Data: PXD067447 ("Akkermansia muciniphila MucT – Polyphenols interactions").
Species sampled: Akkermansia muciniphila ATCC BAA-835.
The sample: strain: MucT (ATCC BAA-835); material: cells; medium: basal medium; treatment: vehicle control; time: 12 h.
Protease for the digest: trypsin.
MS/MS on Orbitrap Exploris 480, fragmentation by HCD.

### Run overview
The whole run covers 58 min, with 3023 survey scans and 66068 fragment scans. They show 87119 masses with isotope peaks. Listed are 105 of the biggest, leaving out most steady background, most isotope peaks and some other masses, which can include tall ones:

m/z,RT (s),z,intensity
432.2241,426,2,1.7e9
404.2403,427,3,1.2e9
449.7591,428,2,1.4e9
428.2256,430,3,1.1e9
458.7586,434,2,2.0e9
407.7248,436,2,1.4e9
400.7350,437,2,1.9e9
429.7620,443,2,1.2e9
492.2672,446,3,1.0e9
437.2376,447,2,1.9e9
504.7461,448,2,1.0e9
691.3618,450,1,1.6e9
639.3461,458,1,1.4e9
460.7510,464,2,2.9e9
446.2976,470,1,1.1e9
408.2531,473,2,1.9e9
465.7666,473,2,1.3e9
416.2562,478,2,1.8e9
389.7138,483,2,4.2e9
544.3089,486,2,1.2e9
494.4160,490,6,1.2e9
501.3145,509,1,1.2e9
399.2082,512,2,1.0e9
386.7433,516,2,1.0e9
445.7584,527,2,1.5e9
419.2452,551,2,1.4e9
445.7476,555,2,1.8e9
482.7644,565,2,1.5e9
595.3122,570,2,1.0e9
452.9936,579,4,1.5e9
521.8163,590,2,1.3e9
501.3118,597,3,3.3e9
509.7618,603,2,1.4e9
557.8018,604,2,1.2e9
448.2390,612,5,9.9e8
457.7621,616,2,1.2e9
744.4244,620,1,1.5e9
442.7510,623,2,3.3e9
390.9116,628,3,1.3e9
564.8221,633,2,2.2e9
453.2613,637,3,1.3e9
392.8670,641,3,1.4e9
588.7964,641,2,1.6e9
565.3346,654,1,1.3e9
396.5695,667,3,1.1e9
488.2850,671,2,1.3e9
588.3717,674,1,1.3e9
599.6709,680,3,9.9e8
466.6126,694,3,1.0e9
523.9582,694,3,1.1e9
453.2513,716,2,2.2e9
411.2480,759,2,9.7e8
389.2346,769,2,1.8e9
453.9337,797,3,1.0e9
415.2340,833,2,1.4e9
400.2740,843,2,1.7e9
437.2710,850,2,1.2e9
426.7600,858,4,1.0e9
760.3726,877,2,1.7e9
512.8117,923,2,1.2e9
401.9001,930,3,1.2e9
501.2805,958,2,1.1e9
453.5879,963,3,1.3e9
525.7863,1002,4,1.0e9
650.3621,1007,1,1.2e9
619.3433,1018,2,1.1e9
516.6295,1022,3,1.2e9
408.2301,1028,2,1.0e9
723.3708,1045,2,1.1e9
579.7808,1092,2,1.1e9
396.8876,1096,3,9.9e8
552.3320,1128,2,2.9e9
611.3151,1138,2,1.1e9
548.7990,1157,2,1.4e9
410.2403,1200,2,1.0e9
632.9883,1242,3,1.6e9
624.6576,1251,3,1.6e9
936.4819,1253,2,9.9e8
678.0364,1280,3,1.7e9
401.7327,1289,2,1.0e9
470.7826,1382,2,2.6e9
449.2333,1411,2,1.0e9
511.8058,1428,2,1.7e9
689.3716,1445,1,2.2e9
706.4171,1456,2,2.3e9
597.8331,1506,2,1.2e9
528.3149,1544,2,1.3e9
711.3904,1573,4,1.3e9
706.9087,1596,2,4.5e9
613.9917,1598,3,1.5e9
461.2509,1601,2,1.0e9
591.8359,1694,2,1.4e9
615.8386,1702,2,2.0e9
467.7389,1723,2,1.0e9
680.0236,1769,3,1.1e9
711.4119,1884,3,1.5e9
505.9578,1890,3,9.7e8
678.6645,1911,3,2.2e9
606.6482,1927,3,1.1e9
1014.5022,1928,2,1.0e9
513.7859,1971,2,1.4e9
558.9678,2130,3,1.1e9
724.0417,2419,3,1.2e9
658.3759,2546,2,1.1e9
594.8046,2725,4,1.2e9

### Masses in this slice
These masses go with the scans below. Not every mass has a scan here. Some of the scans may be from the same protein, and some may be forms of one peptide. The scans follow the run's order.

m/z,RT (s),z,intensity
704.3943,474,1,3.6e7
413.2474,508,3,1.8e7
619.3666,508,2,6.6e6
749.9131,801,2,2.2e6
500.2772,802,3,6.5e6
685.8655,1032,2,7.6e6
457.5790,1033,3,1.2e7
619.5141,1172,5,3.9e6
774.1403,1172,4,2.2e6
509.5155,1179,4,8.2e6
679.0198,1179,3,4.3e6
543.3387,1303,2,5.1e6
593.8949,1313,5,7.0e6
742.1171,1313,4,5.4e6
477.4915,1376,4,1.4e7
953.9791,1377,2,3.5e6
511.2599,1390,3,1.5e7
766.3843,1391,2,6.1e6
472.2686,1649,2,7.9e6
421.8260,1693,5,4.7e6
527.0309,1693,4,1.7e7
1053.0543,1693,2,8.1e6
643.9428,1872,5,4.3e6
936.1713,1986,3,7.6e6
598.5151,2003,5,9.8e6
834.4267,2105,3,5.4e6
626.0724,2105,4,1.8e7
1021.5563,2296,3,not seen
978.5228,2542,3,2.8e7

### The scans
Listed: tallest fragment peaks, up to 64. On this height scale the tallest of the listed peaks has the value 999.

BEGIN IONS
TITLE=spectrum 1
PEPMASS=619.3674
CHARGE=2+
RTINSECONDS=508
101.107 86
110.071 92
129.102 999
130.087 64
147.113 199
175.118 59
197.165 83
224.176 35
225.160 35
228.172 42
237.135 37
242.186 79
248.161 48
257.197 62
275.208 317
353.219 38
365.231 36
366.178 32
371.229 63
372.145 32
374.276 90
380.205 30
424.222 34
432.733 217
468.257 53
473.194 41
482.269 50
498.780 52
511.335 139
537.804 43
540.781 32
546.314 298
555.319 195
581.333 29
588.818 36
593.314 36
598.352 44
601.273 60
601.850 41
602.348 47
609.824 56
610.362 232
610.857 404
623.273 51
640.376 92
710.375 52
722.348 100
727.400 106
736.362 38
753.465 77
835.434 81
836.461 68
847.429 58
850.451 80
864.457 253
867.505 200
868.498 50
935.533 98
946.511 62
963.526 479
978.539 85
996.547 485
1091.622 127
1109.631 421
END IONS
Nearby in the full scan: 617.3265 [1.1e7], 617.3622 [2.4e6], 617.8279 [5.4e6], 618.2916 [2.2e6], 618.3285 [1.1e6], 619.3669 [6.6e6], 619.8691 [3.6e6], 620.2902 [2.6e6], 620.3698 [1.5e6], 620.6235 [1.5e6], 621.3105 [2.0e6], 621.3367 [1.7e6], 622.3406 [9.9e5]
Peak labels: 147.113 = y1 | 275.208 = y2 | 374.276 = y3 | 511.335 = y4 | 640.376 = y5 | 753.465 = y6 | 867.505 = y7 | 996.547 = y8 | 498.780 = y8^2+ | 1109.631 = y9 | 555.319 = y9^2+ | 242.186 = b2 | 371.229 = b3 | 598.352 = b5 | 727.400 = b6 | 864.457 = b7 | 432.733 = b7^2+ | 963.526 = b8 | 482.269 = b8^2+ | 1091.622 = b9 | 546.314 = b9^2+ | 129.102 = y1-18 | 130.087 = y1-17 | 257.197 = y2-18 | 978.539 = y8-18 | 224.176 = b2-18 | 225.160 = b2-17 | 353.219 = b3-18 | 581.333 = b5-17 | 710.375 = b6-17 | 847.429 = b7-17 | 424.222 = b7-17^2+ | 537.804 = b9-17^2+ | 101.107 = a1 | 836.461 = a7 | 935.533 = a8 | 610.362 = precursor-18^2+ | 610.857 = precursor-17^2+ | 228.172 = int(VK) | 237.135 = int(HV) | 365.231 = int(HVK) | 366.178 = int(EHV) | 110.071 = imm. H
Best candidate: KLENLEHVKK
Confidence: confident, 99%

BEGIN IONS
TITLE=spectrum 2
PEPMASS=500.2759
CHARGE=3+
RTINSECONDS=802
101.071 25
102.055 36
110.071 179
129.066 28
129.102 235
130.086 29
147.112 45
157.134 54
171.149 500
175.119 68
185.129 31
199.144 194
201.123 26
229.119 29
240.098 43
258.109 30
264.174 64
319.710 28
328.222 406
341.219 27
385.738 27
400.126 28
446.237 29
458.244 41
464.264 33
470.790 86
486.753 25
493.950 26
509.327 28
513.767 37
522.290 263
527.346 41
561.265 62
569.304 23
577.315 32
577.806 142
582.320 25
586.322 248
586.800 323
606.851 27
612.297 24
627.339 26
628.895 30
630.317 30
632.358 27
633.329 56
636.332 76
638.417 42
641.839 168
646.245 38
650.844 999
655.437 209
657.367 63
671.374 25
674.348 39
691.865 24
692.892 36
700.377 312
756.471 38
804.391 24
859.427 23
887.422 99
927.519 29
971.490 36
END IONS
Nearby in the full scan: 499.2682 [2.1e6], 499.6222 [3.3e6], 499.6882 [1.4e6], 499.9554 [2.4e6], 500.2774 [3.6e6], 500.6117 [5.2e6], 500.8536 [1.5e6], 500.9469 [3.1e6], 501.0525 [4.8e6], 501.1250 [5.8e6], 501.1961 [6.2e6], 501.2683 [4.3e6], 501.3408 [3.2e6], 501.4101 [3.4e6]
Peak labels: 147.112 = y1 | 655.437 = y5 | 328.222 = y5^2+ | 385.738 = y6^2+ | 470.790 = y8^2+ | 522.290 = y9^2+ | 586.322 = y10^2+ | 650.844 = y11^2+ | 700.377 = y12^2+ | 199.144 = b2 | 129.102 = y1-18 | 130.086 = y1-17 | 638.417 = y5-17 | 319.710 = y5-17^2+ | 577.315 = y10-18^2+ | 577.806 = y10-17^2+ | 641.839 = y11-18^2+ | 691.865 = y12-17^2+ | 171.149 = a2 | 201.123 = int(VE-28) | 229.119 = int(VE) | 240.098 = int(EQ-18) | 258.109 = int(EQ) | 509.327 = int(PVRR) | 101.071 = imm. Q | 102.055 = imm. E
Best candidate: VVEQCGLDPVRRK
Confidence: confident, 99%

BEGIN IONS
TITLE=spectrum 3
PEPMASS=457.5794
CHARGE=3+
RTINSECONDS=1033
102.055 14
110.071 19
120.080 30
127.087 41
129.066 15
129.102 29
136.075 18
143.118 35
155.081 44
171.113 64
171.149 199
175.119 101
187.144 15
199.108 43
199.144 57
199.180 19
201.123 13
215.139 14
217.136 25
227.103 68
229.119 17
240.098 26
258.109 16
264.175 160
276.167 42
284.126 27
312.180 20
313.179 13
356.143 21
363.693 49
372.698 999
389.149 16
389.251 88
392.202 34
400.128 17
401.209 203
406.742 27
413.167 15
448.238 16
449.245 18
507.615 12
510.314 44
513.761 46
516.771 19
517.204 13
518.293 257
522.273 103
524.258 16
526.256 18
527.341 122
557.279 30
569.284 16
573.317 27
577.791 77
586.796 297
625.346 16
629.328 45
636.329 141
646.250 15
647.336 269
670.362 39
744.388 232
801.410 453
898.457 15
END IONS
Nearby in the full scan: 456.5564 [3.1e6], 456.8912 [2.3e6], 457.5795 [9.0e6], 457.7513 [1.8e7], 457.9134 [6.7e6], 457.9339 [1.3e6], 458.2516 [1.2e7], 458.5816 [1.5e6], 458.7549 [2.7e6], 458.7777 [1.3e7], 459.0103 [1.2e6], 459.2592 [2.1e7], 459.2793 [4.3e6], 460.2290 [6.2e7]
Compared with scan 2, the neutral mass is about 128.09 Da lighter. Shared peaks include scan 2's b2. Shifted by that mass, divided by the ion's charge: that scan's y5 to 527.341 (y4 here), y5^2+ to 264.175 (y4^2+ here), y8^2+ to 406.742 (y7^2+ here), y10^2+ to 522.273 (y9^2+ here), y11^2+ to 586.796 (y10^2+ here).
Peak labels: 175.119 = y1 | 527.341 = y4 | 264.175 = y4^2+ | 406.742 = y7^2+ | 522.273 = y9^2+ | 586.796 = y10^2+ | 636.329 = y11^2+ | 199.144 = b2 | 510.314 = y4-17 | 625.346 = y5-17 | 898.457 = y8-17 | 513.761 = y9-17^2+ | 577.791 = y10-18^2+ | 171.149 = a2 | 389.149 = int(CGLD) | 102.055 = imm. E
Best candidate: VVEQCGLDPVRR
Confidence: confident, 99%
Probable second peptide in the scan: LGPEEITR [z=2] - 171.113 = b2 | 276.167 = y2 | 389.251 = y3 | 518.293 = y4 | 647.336 = y5 | 744.388 = y6 | 801.410 = y7

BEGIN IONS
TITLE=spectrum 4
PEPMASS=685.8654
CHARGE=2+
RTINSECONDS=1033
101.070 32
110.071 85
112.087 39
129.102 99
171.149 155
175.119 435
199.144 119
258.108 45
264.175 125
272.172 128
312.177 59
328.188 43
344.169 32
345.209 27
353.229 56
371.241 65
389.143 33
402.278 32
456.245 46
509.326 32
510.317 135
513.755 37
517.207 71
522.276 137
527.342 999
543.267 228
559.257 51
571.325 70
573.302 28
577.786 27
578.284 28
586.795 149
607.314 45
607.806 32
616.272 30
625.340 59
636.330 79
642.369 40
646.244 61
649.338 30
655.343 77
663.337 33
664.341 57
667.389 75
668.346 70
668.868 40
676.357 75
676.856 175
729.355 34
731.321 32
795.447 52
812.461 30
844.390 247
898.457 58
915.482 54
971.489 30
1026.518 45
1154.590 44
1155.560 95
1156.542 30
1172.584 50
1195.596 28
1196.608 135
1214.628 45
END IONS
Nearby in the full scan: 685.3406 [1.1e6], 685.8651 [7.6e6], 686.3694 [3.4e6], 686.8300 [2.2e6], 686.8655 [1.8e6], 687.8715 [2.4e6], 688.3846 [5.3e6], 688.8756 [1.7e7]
Same neutral mass as scan 3, at another charge and at about the same time. Recurring here: that scan's b2, y1, y4, y9^2+, y10^2+ and y11^2+.
Peak labels: 175.119 = y1 | 527.342 = y4 | 642.369 = y5 | 915.482 = y8 | 522.276 = y9^2+ | 1172.584 = y10 | 586.795 = y10^2+ | 636.330 = y11^2+ | 199.144 = b2 | 328.188 = b3 | 456.245 = b4 | 559.257 = b5 | 616.272 = b6 | 729.355 = b7 | 844.390 = b8 | 1196.608 = b11 | 510.317 = y4-17 | 625.340 = y5-17 | 795.447 = y7-17 | 898.457 = y8-17 | 1026.518 = y9-17 | 1155.560 = y10-17 | 577.786 = y10-18^2+ | 578.284 = y10-17^2+ | 171.149 = a2 | 676.856 = precursor-18^2+ | 258.108 = int(EQ) | 353.229 = int(PVR) | 101.070 = imm. Q | 112.087 = imm. R-17
Best candidate: VVEQCGLDPVRR
Confidence: confident, 99%

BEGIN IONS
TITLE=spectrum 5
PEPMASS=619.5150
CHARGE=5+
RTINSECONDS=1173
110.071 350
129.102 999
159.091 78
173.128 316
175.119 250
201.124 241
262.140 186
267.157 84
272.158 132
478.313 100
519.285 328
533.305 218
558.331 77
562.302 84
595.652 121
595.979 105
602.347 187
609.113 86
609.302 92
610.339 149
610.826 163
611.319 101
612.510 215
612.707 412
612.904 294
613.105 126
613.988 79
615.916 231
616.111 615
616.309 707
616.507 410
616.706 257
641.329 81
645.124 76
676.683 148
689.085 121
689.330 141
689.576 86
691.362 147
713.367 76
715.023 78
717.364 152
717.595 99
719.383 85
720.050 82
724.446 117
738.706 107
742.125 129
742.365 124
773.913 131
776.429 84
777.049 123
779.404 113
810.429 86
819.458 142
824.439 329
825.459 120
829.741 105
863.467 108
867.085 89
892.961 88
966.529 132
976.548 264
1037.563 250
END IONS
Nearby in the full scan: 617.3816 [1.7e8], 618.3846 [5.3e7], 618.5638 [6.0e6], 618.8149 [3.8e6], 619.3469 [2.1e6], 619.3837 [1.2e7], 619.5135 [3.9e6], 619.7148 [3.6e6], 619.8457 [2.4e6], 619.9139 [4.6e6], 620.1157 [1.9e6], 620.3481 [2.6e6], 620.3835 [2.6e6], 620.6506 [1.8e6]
Peak labels: 533.305 = y4 | 267.157 = y4^2+ | 717.364 = y13^2+ | 773.913 = y14^2+ | 824.439 = y15^2+ | 892.961 = y16^2+ | 595.652 = y16^3+ | 676.683 = y18^3+ | 715.023 = y19^3+ | 738.706 = y20^3+ | 777.049 = y21^3+ | 829.741 = y23^3+ | 478.313 = b4 | 129.102 = y1-18 | 615.916 = precursor-18^5+ | 616.111 = precursor-17^5+ | 110.071 = imm. H | 159.091 = imm. W | 616.309 = precursor-17^5+ iso1 | 616.507 = precursor-17^5+ iso2 | 616.706 = precursor-17^5+ iso3
Best candidate: KVIHEGTDADGWHTLTVRAEAGTDTREK
Confidence: probable, 90%
Probable second peptide in the scan: TVAFKASSALKD [z=2] - 201.124 = b2 | 262.140 = y2 | 691.362 = y7 | 819.458 = y8 | 863.467 = b9 | 966.529 = y9 | 976.548 = b10 | 1037.563 = y10

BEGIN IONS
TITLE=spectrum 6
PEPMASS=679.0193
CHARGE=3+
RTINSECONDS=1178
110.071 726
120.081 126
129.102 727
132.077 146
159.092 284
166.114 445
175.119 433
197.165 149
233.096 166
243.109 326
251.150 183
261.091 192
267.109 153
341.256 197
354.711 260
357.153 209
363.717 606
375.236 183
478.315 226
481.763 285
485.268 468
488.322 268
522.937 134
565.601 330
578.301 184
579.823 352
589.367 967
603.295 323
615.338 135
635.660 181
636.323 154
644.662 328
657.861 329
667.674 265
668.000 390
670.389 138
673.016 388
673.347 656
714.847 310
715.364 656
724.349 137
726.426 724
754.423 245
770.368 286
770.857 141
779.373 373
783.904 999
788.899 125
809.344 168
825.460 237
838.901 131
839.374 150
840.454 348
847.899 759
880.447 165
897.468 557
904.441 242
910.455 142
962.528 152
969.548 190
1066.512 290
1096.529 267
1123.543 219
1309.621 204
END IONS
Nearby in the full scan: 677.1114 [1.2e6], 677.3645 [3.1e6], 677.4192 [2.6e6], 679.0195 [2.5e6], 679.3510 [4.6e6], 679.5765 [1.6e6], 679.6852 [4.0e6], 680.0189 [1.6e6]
Peak labels: 175.119 = y1 | 375.236 = y3 | 488.322 = y4 | 589.367 = y5 | 726.426 = y6 | 363.717 = y6^2+ | 485.268 = y8^2+ | 578.301 = y10^2+ | 714.847 = y13^2+ | 779.373 = y14^2+ | 847.899 = y15^2+ | 565.601 = y15^3+ | 904.441 = y16^2+ | 603.295 = y16^3+ | 636.323 = y17^3+ | 341.256 = b3 | 478.315 = b4 | 880.447 = b8 | 1066.512 = b10 | 1123.543 = b11 | 1309.621 = b12 | 354.711 = y6-18^2+ | 770.368 = y14-18^2+ | 770.857 = y14-17^2+ | 838.901 = y15-18^2+ | 673.016 = precursor-18^3+ | 673.347 = precursor-17^3+ | 251.150 = int(IH) | 267.109 = int(HE) | 110.071 = imm. H | 159.092 = imm. W
Best candidate: KVIHEGTDADGWHTLTVR
Confidence: confident, 99%

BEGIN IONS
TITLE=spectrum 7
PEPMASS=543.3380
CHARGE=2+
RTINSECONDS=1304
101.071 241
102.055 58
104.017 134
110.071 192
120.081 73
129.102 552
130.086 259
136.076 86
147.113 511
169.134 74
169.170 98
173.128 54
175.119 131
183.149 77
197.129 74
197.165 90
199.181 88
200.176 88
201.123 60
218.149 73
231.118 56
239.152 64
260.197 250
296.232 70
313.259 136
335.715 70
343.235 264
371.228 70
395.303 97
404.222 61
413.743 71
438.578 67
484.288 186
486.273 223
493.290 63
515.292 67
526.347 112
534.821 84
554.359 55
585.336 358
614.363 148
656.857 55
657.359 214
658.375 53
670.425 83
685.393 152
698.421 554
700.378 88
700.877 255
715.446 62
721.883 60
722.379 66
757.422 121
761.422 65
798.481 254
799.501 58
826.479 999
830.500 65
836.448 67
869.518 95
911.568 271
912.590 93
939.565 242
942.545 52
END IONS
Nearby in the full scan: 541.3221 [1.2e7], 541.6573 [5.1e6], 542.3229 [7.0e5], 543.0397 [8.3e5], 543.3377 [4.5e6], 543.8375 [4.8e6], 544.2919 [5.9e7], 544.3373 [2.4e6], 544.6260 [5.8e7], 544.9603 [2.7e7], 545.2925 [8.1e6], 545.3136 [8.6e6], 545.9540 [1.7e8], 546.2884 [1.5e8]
Peak labels: 147.113 = y1 | 260.197 = y2 | 830.500 = y7 | 484.288 = b4 | 585.336 = b5 | 698.421 = b6 | 826.479 = b7 | 413.743 = b7^2+ | 939.565 = b8 | 129.102 = y1-18 | 130.086 = y1-17 | 371.228 = y3-17 | 239.152 = b2-17 | 670.425 = a6 | 798.481 = a7 | 911.568 = a8 | 534.821 = precursor-17^2+ | 101.071 = imm. Q
Best candidate: VRIDTIQIK
Confidence: likely, 75%
Alternatives: VRLDTIQIK, unlikely, 25%

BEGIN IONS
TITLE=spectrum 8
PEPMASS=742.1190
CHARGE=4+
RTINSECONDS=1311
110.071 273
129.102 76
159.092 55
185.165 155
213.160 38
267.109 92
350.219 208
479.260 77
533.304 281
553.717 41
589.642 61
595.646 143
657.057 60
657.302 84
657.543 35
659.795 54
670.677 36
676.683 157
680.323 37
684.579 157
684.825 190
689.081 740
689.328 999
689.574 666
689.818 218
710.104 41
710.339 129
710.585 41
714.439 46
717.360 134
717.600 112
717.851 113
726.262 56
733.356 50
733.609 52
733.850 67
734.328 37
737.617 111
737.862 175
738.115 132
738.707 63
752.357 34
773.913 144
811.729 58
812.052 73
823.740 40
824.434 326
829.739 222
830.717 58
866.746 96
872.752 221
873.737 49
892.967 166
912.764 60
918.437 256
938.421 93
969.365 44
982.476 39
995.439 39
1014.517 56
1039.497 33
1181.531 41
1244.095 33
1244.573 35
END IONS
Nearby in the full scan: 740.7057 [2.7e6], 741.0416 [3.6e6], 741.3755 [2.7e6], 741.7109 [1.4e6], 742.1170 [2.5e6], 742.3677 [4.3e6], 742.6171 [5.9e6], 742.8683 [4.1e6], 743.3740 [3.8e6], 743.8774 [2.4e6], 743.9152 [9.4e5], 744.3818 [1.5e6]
Relative to scan 5, the neutral mass is about 128.09 Da lighter. Shared peaks include scan 5's y13^2+, y14^2+, y15^2+, y16^2+, y16^3+, y18^3+, y20^3+ and y23^3+. Shifted by that mass: scan 5's b4 to 350.219 (b3 here).
Peak labels: 533.304 = y4 | 717.360 = y13^2+ | 773.913 = y14^2+ | 824.434 = y15^2+ | 892.967 = y16^2+ | 595.646 = y16^3+ | 1014.517 = y18^2+ | 676.683 = y18^3+ | 738.707 = y20^3+ | 1244.095 = y23^2+ | 829.739 = y23^3+ | 872.752 = y24^3+ | 918.437 = y25^3+ | 689.081 = y25^4+ | 213.160 = b2 | 350.219 = b3 | 479.260 = b4 | 752.357 = b7 | 938.421 = b9 | 995.439 = b10 | 1181.531 = b11 | 659.795 = b12^2+ | 811.729 = b23^3+ | 129.102 = y1-18 | 185.165 = a2 | 737.617 = precursor-18^4+ | 737.862 = precursor-17^4+ | 267.109 = int(HE) | 110.071 = imm. H | 159.092 = imm. W | 689.328 = y25^4+ iso1 | 689.574 = y25^4+ iso2 | 738.115 = precursor-17^4+ iso1
Best candidate: VIHEGTDADGWHTLTVRAEAGTDTREK
Confidence: probable, 90%

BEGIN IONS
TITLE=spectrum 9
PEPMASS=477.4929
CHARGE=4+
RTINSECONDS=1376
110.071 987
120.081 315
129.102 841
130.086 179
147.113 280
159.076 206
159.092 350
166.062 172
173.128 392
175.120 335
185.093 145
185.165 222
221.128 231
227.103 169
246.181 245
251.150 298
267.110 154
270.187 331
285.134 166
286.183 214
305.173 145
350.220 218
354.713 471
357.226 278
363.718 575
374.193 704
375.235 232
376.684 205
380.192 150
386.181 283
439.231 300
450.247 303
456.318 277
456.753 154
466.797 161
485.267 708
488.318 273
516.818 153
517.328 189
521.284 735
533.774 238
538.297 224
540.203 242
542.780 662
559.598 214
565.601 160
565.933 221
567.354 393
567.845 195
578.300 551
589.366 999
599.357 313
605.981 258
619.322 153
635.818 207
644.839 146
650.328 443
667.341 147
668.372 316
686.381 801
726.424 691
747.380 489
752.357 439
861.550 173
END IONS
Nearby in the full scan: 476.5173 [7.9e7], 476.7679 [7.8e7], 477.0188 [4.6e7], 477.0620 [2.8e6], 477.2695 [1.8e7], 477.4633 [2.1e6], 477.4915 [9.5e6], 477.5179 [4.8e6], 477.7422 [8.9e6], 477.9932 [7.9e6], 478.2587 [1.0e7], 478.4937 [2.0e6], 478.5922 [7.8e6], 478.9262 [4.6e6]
Compared with scan 6, the neutral mass is about 128.09 Da lighter. Shared peaks include that scan's y3, y4, y5, y6, y6^2+, y8^2+, y10^2+ and y15^3+. Shifted by that mass: scan 6's b4 to 350.220 (b3 here), b8 to 752.357 (b7 here).
Peak labels: 175.120 = y1 | 375.235 = y3 | 488.318 = y4 | 589.366 = y5 | 726.424 = y6 | 363.718 = y6^2+ | 456.753 = y7^2+ | 485.267 = y8^2+ | 542.780 = y9^2+ | 578.300 = y10^2+ | 635.818 = y11^2+ | 565.601 = y15^3+ | 350.220 = b3 | 752.357 = b7 | 376.684 = b7^2+ | 357.226 = y3-18 | 286.183 = y5-18^2+ | 354.713 = y6-18^2+ | 533.774 = y9-18^2+ | 619.322 = b6-18 | 185.165 = a2 | 159.076 = int(GT) | 251.150 = int(IH) | 267.110 = int(HE) | 380.192 = int(IHE) | 110.071 = imm. H | 159.092 = imm. W | 565.933 = y15^3+ iso1
Best candidate: VIHEGTDADGWHTLTVR
Confidence: confident, 99%
Probable second peptide in the scan: SIREISPEAFQR [z=3] - 450.247 = y3 | 521.284 = y4 | 650.328 = y5 | 686.381 = b6 | 747.380 = y6

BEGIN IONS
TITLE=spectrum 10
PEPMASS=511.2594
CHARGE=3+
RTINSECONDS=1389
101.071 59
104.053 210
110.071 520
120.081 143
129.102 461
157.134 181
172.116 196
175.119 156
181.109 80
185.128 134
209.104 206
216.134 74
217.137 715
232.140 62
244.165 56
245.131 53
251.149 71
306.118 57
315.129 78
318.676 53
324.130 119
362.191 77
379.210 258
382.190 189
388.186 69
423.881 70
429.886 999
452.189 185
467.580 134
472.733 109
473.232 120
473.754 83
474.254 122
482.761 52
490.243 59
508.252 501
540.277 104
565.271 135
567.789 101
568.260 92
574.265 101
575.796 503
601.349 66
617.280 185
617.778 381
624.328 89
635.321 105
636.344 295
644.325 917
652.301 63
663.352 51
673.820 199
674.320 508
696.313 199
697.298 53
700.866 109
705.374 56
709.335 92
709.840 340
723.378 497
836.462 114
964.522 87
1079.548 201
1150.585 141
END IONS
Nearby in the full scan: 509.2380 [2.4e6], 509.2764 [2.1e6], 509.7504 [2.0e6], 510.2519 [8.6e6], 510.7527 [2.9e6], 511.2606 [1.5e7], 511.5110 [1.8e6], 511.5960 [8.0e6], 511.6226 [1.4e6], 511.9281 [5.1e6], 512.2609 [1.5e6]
Peak labels: 175.119 = y1 | 232.140 = y2 | 379.210 = y3 | 508.252 = y4 | 636.344 = y5 | 318.676 = y5^2+ | 723.378 = y6 | 362.191 = y6^2+ | 836.462 = y7 | 964.522 = y8 | 482.761 = y8^2+ | 1079.548 = y9 | 540.277 = y9^2+ | 1150.585 = y10 | 575.796 = y10^2+ | 644.325 = y11^2+ | 429.886 = y11^3+ | 700.866 = y12^2+ | 467.580 = y12^3+ | 245.131 = b2 | 382.190 = b3 | 568.260 = b5 | 696.313 = b6 | 490.243 = y4-18 | 705.374 = y6-18 | 473.754 = y8-18^2+ | 474.254 = y8-17^2+ | 635.321 = y11-18^2+ | 217.137 = a2 | 181.109 = int(HA-28) | 209.104 = int(HA) | 216.134 = int(SK) | 251.149 = int(IH) | 315.129 = int(ADQ) | 324.130 = int(HAD) | 452.189 = int(HADQ) | 101.071 = imm. Q | 104.053 = imm. M | 110.071 = imm. H | 120.081 = imm. F
Best candidate: MIHADQLSKEFGR
Confidence: probable, 90%

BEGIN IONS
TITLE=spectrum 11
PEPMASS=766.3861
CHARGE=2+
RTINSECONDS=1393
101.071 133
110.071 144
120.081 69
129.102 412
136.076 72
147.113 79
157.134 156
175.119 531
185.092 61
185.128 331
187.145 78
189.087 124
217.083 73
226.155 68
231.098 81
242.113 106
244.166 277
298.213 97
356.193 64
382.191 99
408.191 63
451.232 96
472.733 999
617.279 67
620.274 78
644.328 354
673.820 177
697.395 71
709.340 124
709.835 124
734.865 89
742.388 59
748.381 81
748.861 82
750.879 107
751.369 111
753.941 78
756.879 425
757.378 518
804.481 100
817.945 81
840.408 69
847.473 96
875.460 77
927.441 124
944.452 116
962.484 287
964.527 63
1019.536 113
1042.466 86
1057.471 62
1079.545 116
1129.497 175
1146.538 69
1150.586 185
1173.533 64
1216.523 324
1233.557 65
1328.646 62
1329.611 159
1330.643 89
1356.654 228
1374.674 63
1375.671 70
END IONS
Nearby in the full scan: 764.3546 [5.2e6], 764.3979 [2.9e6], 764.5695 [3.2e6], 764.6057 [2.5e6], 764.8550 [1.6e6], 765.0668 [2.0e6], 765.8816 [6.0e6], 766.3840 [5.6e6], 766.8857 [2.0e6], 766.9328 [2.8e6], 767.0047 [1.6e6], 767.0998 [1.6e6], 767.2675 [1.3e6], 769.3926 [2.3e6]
Peak labels: 175.119 = y1 | 451.232 = y3 | 944.452 = y7 | 472.733 = y7^2+ | 1233.557 = y10 | 617.279 = y10^2+ | 673.820 = y11^2+ | 709.340 = y12^2+ | 185.128 = b2 | 298.213 = b3 | 1356.654 = b12 | 840.408 = y6-17 | 927.441 = y7-17 | 1042.466 = y8-17 | 1129.497 = y9-17 | 1216.523 = y10-17 | 1329.611 = y11-17 | 157.134 = a2 | 1328.646 = a12 | 756.879 = precursor-18^2+ | 757.378 = precursor-17^2+ | 120.081 = imm. F | 136.076 = imm. Y | 709.835 = y12^2+ iso1
Best candidate: LALSSDSSYRFER selected as M+1
Confidence: probable, 90%

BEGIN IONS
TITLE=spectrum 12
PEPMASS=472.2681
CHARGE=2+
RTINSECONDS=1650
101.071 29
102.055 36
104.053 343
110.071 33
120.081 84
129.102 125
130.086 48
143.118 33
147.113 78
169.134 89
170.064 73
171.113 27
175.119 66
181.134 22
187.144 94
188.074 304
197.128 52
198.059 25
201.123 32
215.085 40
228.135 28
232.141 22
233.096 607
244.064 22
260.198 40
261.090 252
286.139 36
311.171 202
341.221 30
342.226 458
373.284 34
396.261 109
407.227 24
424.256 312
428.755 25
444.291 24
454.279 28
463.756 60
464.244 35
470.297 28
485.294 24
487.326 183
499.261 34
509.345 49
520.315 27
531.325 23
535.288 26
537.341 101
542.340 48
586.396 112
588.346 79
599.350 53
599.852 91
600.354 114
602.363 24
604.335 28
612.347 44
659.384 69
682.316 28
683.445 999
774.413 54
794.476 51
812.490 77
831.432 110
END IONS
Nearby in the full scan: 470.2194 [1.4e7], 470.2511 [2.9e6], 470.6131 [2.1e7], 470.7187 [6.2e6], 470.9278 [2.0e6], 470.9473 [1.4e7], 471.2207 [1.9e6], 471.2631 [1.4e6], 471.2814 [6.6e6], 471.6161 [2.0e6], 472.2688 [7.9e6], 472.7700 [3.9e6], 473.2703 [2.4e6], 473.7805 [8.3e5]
Peak labels: 147.113 = y1 | 260.198 = y2 | 373.284 = y3 | 487.326 = y4 | 586.396 = y5 | 683.445 = y6 | 342.226 = y6^2+ | 812.490 = y7 | 261.090 = b2 | 129.102 = y1-18 | 130.086 = y1-17 | 470.297 = y4-17 | 794.476 = y7-18 | 233.096 = a2 | 463.756 = precursor-17^2+ | 169.134 = int(PV-28) | 197.128 = int(PV) | 228.135 = int(NL) | 311.171 = int(PVN) | 341.221 = int(NLL) | 424.256 = int(PVNL) | 537.341 = int(PVNLL) | 102.055 = imm. E | 104.053 = imm. M
Best candidate: MEPVNLLK
Confidence: confident, 99%

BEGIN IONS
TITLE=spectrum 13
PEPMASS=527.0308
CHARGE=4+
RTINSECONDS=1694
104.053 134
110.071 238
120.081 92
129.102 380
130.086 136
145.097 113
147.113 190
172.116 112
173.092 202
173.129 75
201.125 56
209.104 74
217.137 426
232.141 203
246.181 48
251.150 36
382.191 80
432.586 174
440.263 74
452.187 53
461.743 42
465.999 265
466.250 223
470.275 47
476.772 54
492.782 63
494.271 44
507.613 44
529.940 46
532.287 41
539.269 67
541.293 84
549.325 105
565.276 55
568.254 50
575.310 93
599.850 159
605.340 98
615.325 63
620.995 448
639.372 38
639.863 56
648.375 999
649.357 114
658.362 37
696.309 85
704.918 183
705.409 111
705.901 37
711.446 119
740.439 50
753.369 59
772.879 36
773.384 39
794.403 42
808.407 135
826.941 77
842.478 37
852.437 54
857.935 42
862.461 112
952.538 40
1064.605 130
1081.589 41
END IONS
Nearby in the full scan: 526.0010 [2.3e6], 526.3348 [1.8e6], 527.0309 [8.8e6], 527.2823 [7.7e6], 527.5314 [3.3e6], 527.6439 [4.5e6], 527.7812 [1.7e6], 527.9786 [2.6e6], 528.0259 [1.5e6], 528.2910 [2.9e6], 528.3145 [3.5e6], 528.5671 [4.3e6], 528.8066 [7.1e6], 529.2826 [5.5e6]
Relative to scan 10, this peptide measures about 573.34 Da heavier. Shared peaks include that scan's b3, b5 and b6. Shifted by that mass, divided by the ion's charge: scan 10's y3 to 952.538 (y8 here), y4 to 1081.589 (y9 here), y5^2+ to 605.340 (y10^2+ here), y9^2+ to 826.941 (y14^2+ here), y10^2+ to 862.461 (y15^2+ here).
Peak labels: 147.113 = y1 | 246.181 = y2 | 952.538 = y8 | 476.772 = y8^2+ | 1081.589 = y9 | 541.293 = y9^2+ | 605.340 = y10^2+ | 826.941 = y14^2+ | 862.461 = y15^2+ | 575.310 = y15^3+ | 620.995 = y16^3+ | 465.999 = y16^4+ | 494.271 = y17^4+ | 382.191 = b3 | 568.254 = b5 | 696.309 = b6 | 129.102 = y1-18 | 130.086 = y1-17 | 532.287 = y9-18^2+ | 217.137 = a2 | 452.187 = int(HADQ) | 104.053 = imm. M | 110.071 = imm. H | 120.081 = imm. F | 466.250 = y16^4+ iso1
Best candidate: MIHADQLSKEFGRFQAVK
Confidence: confident, 99%

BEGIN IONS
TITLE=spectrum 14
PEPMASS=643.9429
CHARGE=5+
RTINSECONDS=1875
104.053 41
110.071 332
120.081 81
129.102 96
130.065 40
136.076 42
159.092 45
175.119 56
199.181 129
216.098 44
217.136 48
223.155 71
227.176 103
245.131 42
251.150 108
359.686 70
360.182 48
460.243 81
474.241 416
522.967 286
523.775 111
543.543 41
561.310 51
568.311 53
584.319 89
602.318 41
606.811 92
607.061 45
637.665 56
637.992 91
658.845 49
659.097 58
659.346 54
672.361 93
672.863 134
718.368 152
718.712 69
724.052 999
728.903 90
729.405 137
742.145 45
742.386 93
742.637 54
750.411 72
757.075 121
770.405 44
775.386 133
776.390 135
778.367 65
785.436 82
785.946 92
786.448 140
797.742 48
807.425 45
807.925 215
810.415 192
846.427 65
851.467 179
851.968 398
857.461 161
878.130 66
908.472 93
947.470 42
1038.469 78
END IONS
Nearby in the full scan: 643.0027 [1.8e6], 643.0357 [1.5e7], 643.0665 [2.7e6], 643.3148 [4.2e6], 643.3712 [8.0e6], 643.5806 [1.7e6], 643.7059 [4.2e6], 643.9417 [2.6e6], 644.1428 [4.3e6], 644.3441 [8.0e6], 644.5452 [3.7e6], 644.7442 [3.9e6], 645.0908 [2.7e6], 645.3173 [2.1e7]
Peak labels: 175.119 = y1 | 522.967 = y12^3+ | 561.310 = y13^3+ | 724.052 = y17^3+ | 757.075 = y18^3+ | 878.130 = y21^3+ | 251.150 = b2 | 584.319 = b5 | 810.415 = b7 | 947.470 = b8 | 474.241 = b8^2+ | 523.775 = b9^2+ | 223.155 = a2 | 110.071 = imm. H | 120.081 = imm. F | 136.076 = imm. Y
Best candidate: HLGYLPEHVPLYDDQRVTEYLKFRAR
Confidence: probable, 90%

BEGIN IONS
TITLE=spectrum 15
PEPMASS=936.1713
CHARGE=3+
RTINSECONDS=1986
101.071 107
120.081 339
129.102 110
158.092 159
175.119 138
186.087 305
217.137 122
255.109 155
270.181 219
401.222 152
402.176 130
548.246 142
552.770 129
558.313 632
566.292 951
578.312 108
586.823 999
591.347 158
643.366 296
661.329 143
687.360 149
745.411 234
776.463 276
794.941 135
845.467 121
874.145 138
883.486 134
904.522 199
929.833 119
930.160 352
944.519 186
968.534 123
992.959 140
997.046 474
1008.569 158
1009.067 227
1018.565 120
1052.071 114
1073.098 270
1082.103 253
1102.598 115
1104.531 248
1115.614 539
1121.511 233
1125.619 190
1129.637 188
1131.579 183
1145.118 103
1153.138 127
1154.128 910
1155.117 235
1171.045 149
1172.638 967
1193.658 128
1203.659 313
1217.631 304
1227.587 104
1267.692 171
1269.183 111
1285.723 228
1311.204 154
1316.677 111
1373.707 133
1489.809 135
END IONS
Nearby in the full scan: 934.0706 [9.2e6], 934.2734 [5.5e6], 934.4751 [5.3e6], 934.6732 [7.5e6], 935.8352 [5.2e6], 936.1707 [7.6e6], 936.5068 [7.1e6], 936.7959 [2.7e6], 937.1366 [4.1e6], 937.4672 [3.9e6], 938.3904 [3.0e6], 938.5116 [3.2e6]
Peak labels: 175.119 = y1 | 591.347 = y5 | 776.463 = y7 | 904.522 = y9 | 1018.565 = y10 | 1115.614 = y11 | 558.313 = y11^2+ | 1172.638 = y12 | 586.823 = y12^2+ | 1285.723 = y13 | 643.366 = y13^2+ | 1489.809 = y15 | 745.411 = y15^2+ | 794.941 = y16^2+ | 944.519 = y19^2+ | 1008.569 = y20^2+ | 1073.098 = y21^2+ | 1129.637 = y22^2+ | 1193.658 = y23^2+ | 874.145 = y25^3+ | 186.087 = b2 | 548.246 = b5 | 661.329 = b6 | 1104.531 = b10 | 552.770 = b10^2+ | 1316.677 = b12 | 1373.707 = b13 | 687.360 = b13^2+ | 578.312 = y12-17^2+ | 255.109 = b3-18 | 402.176 = b4-18 | 158.092 = a2 | 929.833 = precursor-18^3+ | 930.160 = precursor-17^3+ | 270.181 = int(IVG) | 101.071 = imm. Q | 120.081 = imm. F | 1009.067 = y20^2+ iso1
Best candidate: NASFQIEKGEIVGFLGPNGAGKTTTLR selected as M+1
Confidence: confident, 99%

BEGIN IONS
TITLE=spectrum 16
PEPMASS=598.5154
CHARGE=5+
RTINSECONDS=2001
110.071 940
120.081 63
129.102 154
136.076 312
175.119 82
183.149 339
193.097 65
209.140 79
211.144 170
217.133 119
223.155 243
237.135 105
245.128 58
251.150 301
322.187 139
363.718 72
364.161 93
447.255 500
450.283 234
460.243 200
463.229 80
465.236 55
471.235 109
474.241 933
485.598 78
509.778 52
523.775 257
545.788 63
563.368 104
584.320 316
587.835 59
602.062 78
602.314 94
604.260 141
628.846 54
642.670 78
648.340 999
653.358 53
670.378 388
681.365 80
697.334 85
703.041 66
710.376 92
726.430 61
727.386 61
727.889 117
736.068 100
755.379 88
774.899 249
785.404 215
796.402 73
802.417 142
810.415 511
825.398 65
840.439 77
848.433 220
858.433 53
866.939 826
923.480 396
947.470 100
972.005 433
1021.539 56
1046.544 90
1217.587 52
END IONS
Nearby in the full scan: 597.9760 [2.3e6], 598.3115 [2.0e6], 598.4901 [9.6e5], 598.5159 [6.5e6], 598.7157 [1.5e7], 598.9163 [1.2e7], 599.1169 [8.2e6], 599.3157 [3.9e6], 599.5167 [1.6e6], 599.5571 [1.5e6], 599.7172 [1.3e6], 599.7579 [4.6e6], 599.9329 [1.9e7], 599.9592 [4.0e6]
Against scan 14, the neutral mass is about 227.14 Da lighter. Recurring here: scan 14's b2, b5, b7, b8, b8^2+, b9^2+ and y1. Moved by the same mass, divided by the ion's charge: that scan's y12^3+ to 447.255 (y10^3+ here), y13^3+ to 485.598 (y11^3+ here), y17^3+ to 648.340 (y15^3+ here), y21^3+ to 802.417 (y19^3+ here).
Peak labels: 175.119 = y1 | 322.187 = y2 | 450.283 = y3 | 563.368 = y4 | 726.430 = y5 | 363.718 = y5^2+ | 670.378 = y10^2+ | 447.255 = y10^3+ | 727.889 = y11^2+ | 485.598 = y11^3+ | 785.404 = y12^2+ | 866.939 = y13^2+ | 923.480 = y14^2+ | 972.005 = y15^2+ | 648.340 = y15^3+ | 1021.539 = y16^2+ | 802.417 = y19^3+ | 251.150 = b2 | 471.235 = b4 | 584.320 = b5 | 681.365 = b6 | 810.415 = b7 | 947.470 = b8 | 474.241 = b8^2+ | 1046.544 = b9 | 523.775 = b9^2+ | 628.846 = b11^2+ | 710.376 = b12^2+ | 825.398 = b14^2+ | 217.133 = y3-17^2+ | 465.236 = b8-18^2+ | 223.155 = a2 | 183.149 = int(LP-28) | 209.140 = int(HV-28) | 211.144 = int(LP) | 237.135 = int(HV) | 364.161 = int(PEH) | 463.229 = int(PEHV) | 604.260 = int(PLYDD) | 110.071 = imm. H | 120.081 = imm. F | 136.076 = imm. Y
Best candidate: HLGYLPEHVPLYDDQRVTEYLKFR
Confidence: confident, 99%

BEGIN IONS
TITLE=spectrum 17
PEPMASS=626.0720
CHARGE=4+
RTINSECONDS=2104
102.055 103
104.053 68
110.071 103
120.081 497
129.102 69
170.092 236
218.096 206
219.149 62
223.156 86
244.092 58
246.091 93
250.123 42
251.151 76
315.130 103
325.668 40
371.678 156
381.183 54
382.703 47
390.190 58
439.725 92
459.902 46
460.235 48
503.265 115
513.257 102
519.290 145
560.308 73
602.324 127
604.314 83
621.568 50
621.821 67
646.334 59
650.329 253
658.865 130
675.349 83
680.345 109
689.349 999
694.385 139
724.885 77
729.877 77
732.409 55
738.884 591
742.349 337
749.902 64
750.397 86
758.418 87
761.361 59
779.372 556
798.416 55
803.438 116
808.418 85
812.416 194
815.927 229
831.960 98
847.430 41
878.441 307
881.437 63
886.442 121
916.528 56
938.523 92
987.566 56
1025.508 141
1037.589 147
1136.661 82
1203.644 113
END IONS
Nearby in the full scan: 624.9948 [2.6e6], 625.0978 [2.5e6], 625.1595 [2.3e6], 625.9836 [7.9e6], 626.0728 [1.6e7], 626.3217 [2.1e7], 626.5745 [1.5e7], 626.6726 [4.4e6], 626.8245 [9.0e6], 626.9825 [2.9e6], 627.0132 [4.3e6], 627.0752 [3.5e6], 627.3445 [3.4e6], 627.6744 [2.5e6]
Peak labels: 519.290 = y4 | 650.329 = y5 | 325.668 = y5^2+ | 779.372 = y6 | 390.190 = y6^2+ | 878.441 = y7 | 439.725 = y7^2+ | 1025.508 = y8 | 513.257 = y8^2+ | 847.430 = y14^2+ | 251.151 = b2 | 808.418 = b6 | 560.308 = b9^2+ | 689.349 = b11^2+ | 459.902 = b11^3+ | 738.884 = b12^2+ | 812.416 = b13^2+ | 761.361 = y6-18 | 381.183 = y6-18^2+ | 680.345 = b11-18^2+ | 729.877 = b12-18^2+ | 223.156 = a2 | 621.568 = precursor-18^4+ | 621.821 = precursor-17^4+ | 102.055 = imm. E | 104.053 = imm. M | 110.071 = imm. H | 120.081 = imm. F | 460.235 = b11^3+ iso1
Best candidate: HIYRHTPTLEEVFVEMTRKD
Confidence: probable, 90%
Probable second peptide in the scan: SGAPWRLLGVVPMHAMR [z=3] - 742.349 = y6 | 938.523 = b9 | 1037.589 = b10 | 1136.661 = b11

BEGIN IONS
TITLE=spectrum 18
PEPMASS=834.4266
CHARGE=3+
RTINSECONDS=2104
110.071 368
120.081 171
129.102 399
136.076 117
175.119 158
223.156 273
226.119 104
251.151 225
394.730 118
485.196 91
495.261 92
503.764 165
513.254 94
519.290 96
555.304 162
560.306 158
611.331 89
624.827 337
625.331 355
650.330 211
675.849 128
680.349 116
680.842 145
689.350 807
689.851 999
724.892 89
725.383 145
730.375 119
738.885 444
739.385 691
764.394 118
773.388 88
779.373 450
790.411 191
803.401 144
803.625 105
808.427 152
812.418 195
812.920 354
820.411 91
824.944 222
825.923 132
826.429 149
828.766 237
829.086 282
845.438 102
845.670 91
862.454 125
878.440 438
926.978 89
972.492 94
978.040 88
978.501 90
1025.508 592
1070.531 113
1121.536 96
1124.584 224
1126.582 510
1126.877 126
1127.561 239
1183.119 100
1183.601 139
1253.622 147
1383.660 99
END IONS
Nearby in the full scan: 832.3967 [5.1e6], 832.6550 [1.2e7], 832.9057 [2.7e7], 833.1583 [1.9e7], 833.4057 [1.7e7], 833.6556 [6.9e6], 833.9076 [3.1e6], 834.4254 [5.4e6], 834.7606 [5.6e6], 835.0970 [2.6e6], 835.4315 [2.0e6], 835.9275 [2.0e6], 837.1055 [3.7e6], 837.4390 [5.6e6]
The same neutral mass as scan 17, in a different charge state and at about the same time. Recurring here: scan 17's b12^2+, b13^2+, y4, y5, y6, y7, y8 and y8^2+.
Peak labels: 519.290 = y4 | 650.330 = y5 | 779.373 = y6 | 878.440 = y7 | 1025.508 = y8 | 513.254 = y8^2+ | 1124.584 = y9 | 1253.622 = y10 | 251.151 = b2 | 808.427 = b6 | 503.764 = b8^2+ | 560.306 = b9^2+ | 624.827 = b10^2+ | 689.350 = b11^2+ | 738.885 = b12^2+ | 812.418 = b13^2+ | 790.411 = b6-18 | 680.349 = b11-18^2+ | 680.842 = b11-17^2+ | 730.375 = b12-17^2+ | 223.156 = a2 | 110.071 = imm. H | 120.081 = imm. F | 136.076 = imm. Y | 625.331 = b10^2+ iso1 | 689.851 = b11^2+ iso1 | 739.385 = b12^2+ iso1 | 812.920 = b13^2+ iso1
Best candidate: HIYRHTPTLEEVFVEMTRKD
Confidence: confident, 99%

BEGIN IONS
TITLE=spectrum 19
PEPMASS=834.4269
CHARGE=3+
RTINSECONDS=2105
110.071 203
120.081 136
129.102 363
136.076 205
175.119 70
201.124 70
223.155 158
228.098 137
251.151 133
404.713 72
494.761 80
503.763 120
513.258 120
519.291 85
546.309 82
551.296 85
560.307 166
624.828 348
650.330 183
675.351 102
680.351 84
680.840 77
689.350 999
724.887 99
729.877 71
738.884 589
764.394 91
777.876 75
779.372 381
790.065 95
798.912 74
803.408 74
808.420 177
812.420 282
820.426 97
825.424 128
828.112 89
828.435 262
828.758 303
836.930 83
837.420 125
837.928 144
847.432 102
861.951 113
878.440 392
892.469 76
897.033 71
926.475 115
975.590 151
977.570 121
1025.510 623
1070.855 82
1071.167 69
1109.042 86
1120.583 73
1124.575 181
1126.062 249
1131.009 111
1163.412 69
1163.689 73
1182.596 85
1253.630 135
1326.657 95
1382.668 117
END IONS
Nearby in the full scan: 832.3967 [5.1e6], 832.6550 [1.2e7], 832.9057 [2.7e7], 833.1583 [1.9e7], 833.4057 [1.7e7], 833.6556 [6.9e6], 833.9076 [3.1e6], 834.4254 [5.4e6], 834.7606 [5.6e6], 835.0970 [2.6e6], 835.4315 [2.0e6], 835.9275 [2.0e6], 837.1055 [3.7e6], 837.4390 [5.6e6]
Same neutral mass as scan 17, at another charge and at about the same time. The peaks in common include that scan's b13^2+, y4, y5, y6, y7, y8, y8^2+ and y14^2+.
Peak labels: 519.291 = y4 | 650.330 = y5 | 779.372 = y6 | 878.440 = y7 | 1025.510 = y8 | 513.258 = y8^2+ | 1124.575 = y9 | 1253.630 = y10 | 1382.668 = y11 | 847.432 = y14^2+ | 1126.062 = y18^2+ | 1182.596 = y19^2+ | 251.151 = b2 | 808.420 = b6 | 404.713 = b6^2+ | 503.763 = b8^2+ | 560.307 = b9^2+ | 624.828 = b10^2+ | 689.350 = b11^2+ | 738.884 = b12^2+ | 812.420 = b13^2+ | 861.951 = b14^2+ | 926.475 = b15^2+ | 494.761 = b8-18^2+ | 551.296 = b9-18^2+ | 680.351 = b11-18^2+ | 680.840 = b11-17^2+ | 729.877 = b12-18^2+ | 803.408 = b13-18^2+ | 223.155 = a2 | 828.758 = precursor-17^3+ | 110.071 = imm. H | 120.081 = imm. F | 136.076 = imm. Y
Best candidate: HIYRHTPTLEEVFVEMTRKD
Confidence: confident, 99%

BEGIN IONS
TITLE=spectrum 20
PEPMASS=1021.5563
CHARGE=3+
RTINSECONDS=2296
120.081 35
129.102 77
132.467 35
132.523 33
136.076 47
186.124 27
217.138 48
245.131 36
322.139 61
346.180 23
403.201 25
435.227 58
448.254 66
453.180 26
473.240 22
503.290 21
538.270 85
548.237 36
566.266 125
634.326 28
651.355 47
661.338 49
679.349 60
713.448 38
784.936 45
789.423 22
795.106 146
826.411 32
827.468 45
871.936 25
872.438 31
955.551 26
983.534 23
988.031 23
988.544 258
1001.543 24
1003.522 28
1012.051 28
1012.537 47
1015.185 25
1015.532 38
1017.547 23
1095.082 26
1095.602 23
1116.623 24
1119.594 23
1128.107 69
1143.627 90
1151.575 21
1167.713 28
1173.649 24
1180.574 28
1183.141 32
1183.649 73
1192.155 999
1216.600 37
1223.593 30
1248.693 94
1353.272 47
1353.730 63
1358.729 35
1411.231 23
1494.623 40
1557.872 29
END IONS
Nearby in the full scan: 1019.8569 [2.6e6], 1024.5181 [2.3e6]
Peak labels: 503.290 = y4 | 827.468 = y7 | 955.551 = y8 | 1167.713 = y10 | 1557.872 = y14 | 1095.082 = y21^2+ | 1143.627 = y22^2+ | 1192.155 = y23^2+ | 1248.693 = y24^2+ | 1358.729 = y26^2+ | 245.131 = b2 | 346.180 = b3 | 403.201 = b4 | 566.266 = b5 | 679.349 = b6 | 129.102 = y1-18 | 1183.141 = y23-18^2+ | 1183.649 = y23-17^2+ | 661.338 = b6-18 | 217.138 = a2 | 538.270 = a5 | 651.355 = a6 | 1015.532 = precursor-17^3+ | 322.139 = int(TGY) | 120.081 = imm. F | 136.076 = imm. Y
Best candidate: MLTGYLPPTSGTATIAGFDIVKNPLEARK selected as M+1
Confidence: probable, 90%

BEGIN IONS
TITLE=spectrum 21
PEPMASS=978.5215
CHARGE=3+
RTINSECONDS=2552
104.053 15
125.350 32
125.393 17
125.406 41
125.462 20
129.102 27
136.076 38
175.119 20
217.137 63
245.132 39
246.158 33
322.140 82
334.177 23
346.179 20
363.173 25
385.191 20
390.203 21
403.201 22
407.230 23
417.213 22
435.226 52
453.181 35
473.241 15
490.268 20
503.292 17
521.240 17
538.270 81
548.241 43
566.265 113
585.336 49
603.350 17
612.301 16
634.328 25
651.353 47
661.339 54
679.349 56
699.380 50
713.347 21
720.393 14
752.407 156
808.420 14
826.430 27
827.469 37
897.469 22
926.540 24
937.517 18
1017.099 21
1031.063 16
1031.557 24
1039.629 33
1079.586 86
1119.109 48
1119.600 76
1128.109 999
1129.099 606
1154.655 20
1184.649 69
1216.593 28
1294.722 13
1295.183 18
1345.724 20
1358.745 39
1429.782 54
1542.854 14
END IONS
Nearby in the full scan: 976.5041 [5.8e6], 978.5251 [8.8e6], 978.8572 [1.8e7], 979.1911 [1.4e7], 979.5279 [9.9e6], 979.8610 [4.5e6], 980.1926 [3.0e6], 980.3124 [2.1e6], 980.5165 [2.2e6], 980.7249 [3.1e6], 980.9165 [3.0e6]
Peak labels: 175.119 = y1 | 246.158 = y2 | 585.336 = y5 | 699.380 = y6 | 827.469 = y7 | 926.540 = y8 | 1039.629 = y9 | 1154.655 = y10 | 1358.745 = y12 | 1429.782 = y13 | 1542.854 = y14 | 1031.063 = y20^2+ | 1079.586 = y21^2+ | 1128.109 = y22^2+ | 1184.649 = y23^2+ | 245.132 = b2 | 346.179 = b3 | 403.201 = b4 | 566.265 = b5 | 679.349 = b6 | 1119.109 = y22-18^2+ | 1119.600 = y22-17^2+ | 385.191 = b4-18 | 661.339 = b6-18 | 217.137 = a2 | 538.270 = a5 | 651.353 = a6 | 322.140 = int(TGY) | 334.177 = int(GYL) | 435.226 = int(LTGY) | 104.053 = imm. M | 136.076 = imm. Y | 1031.557 = y20^2+ iso1
Best candidate: MLTGYLPPTSGTATIAGFDIVKNPLEAR
Confidence: confident, 99%

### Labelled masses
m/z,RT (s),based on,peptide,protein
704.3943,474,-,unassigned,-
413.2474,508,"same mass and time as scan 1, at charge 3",KLENLEHVKK,ABC transporter related (B2UL61)
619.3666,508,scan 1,KLENLEHVKK,ABC transporter related (B2UL61)
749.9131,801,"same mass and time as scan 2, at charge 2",VVEQCGLDPVRRK,ABC transporter related (B2UL61)
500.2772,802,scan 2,VVEQCGLDPVRRK,ABC transporter related (B2UL61)
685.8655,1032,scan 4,VVEQCGLDPVRR,ABC transporter related (B2UL61)
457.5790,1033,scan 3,VVEQCGLDPVRR,ABC transporter related (B2UL61)
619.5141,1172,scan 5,KVIHEGTDADGWHTLTVRAEAGTDTREK,ABC transporter related (B2UL61)
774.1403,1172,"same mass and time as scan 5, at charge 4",KVIHEGTDADGWHTLTVRAEAGTDTREK,ABC transporter related (B2UL61)
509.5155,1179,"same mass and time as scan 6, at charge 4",KVIHEGTDADGWHTLTVR,ABC transporter related (B2UL61)
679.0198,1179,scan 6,KVIHEGTDADGWHTLTVR,ABC transporter related (B2UL61)
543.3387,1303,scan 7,VRIDTIQIK (I or L uncertain),Thymidylate synthase (B2UNW2)
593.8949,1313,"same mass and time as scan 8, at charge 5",VIHEGTDADGWHTLTVRAEAGTDTREK,ABC transporter related (B2UL61)
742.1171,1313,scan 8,VIHEGTDADGWHTLTVRAEAGTDTREK,ABC transporter related (B2UL61)
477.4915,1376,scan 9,VIHEGTDADGWHTLTVR,ABC transporter related (B2UL61)
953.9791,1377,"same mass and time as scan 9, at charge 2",VIHEGTDADGWHTLTVR,ABC transporter related (B2UL61)
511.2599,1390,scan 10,MIHADQLSKEFGR,ABC transporter related (B2UL61)
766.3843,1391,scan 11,LALSSDSSYRFER selected as M+1,-
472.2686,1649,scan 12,MEPVNLLK,Thymidylate synthase (B2UNW2)
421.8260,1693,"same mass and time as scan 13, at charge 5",MIHADQLSKEFGRFQAVK,ABC transporter related (B2UL61)
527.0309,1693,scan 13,MIHADQLSKEFGRFQAVK,ABC transporter related (B2UL61)
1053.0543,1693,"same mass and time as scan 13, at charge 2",MIHADQLSKEFGRFQAVK,ABC transporter related (B2UL61)
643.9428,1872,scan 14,HLGYLPEHVPLYDDQRVTEYLKFRAR,ABC transporter related (B2UL61)
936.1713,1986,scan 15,NASFQIEKGEIVGFLGPNGAGKTTTLR selected as M+1,ABC transporter related (B2UL61)
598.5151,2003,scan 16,HLGYLPEHVPLYDDQRVTEYLKFR,ABC transporter related (B2UL61)
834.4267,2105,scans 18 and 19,HIYRHTPTLEEVFVEMTRKD,ABC transporter related (B2UL61)
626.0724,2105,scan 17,HIYRHTPTLEEVFVEMTRKD,ABC transporter related (B2UL61)
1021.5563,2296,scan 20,MLTGYLPPTSGTATIAGFDIVKNPLEARK selected as M+1,ABC transporter related (B2UL61)
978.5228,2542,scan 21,MLTGYLPPTSGTATIAGFDIVKNPLEAR,ABC transporter related (B2UL61)

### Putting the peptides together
- Scans 1, 2, 3, 4, 5, 6, 8, 9, 10, 13, 14, 15, 16, 17, 18, 19, 20 and 21: 15 peptides of ABC transporter related (Amuc_0003, B2UL61). These scans cover residues 1-100, 116-128, 242-278 and 292-311 of its 311 residues.
- Scans 7 and 12: 2 peptides of Thymidylate synthase (Amuc_0494, B2UNW2). These scans cover residues 1-8 and 147-155 of its 191 residues.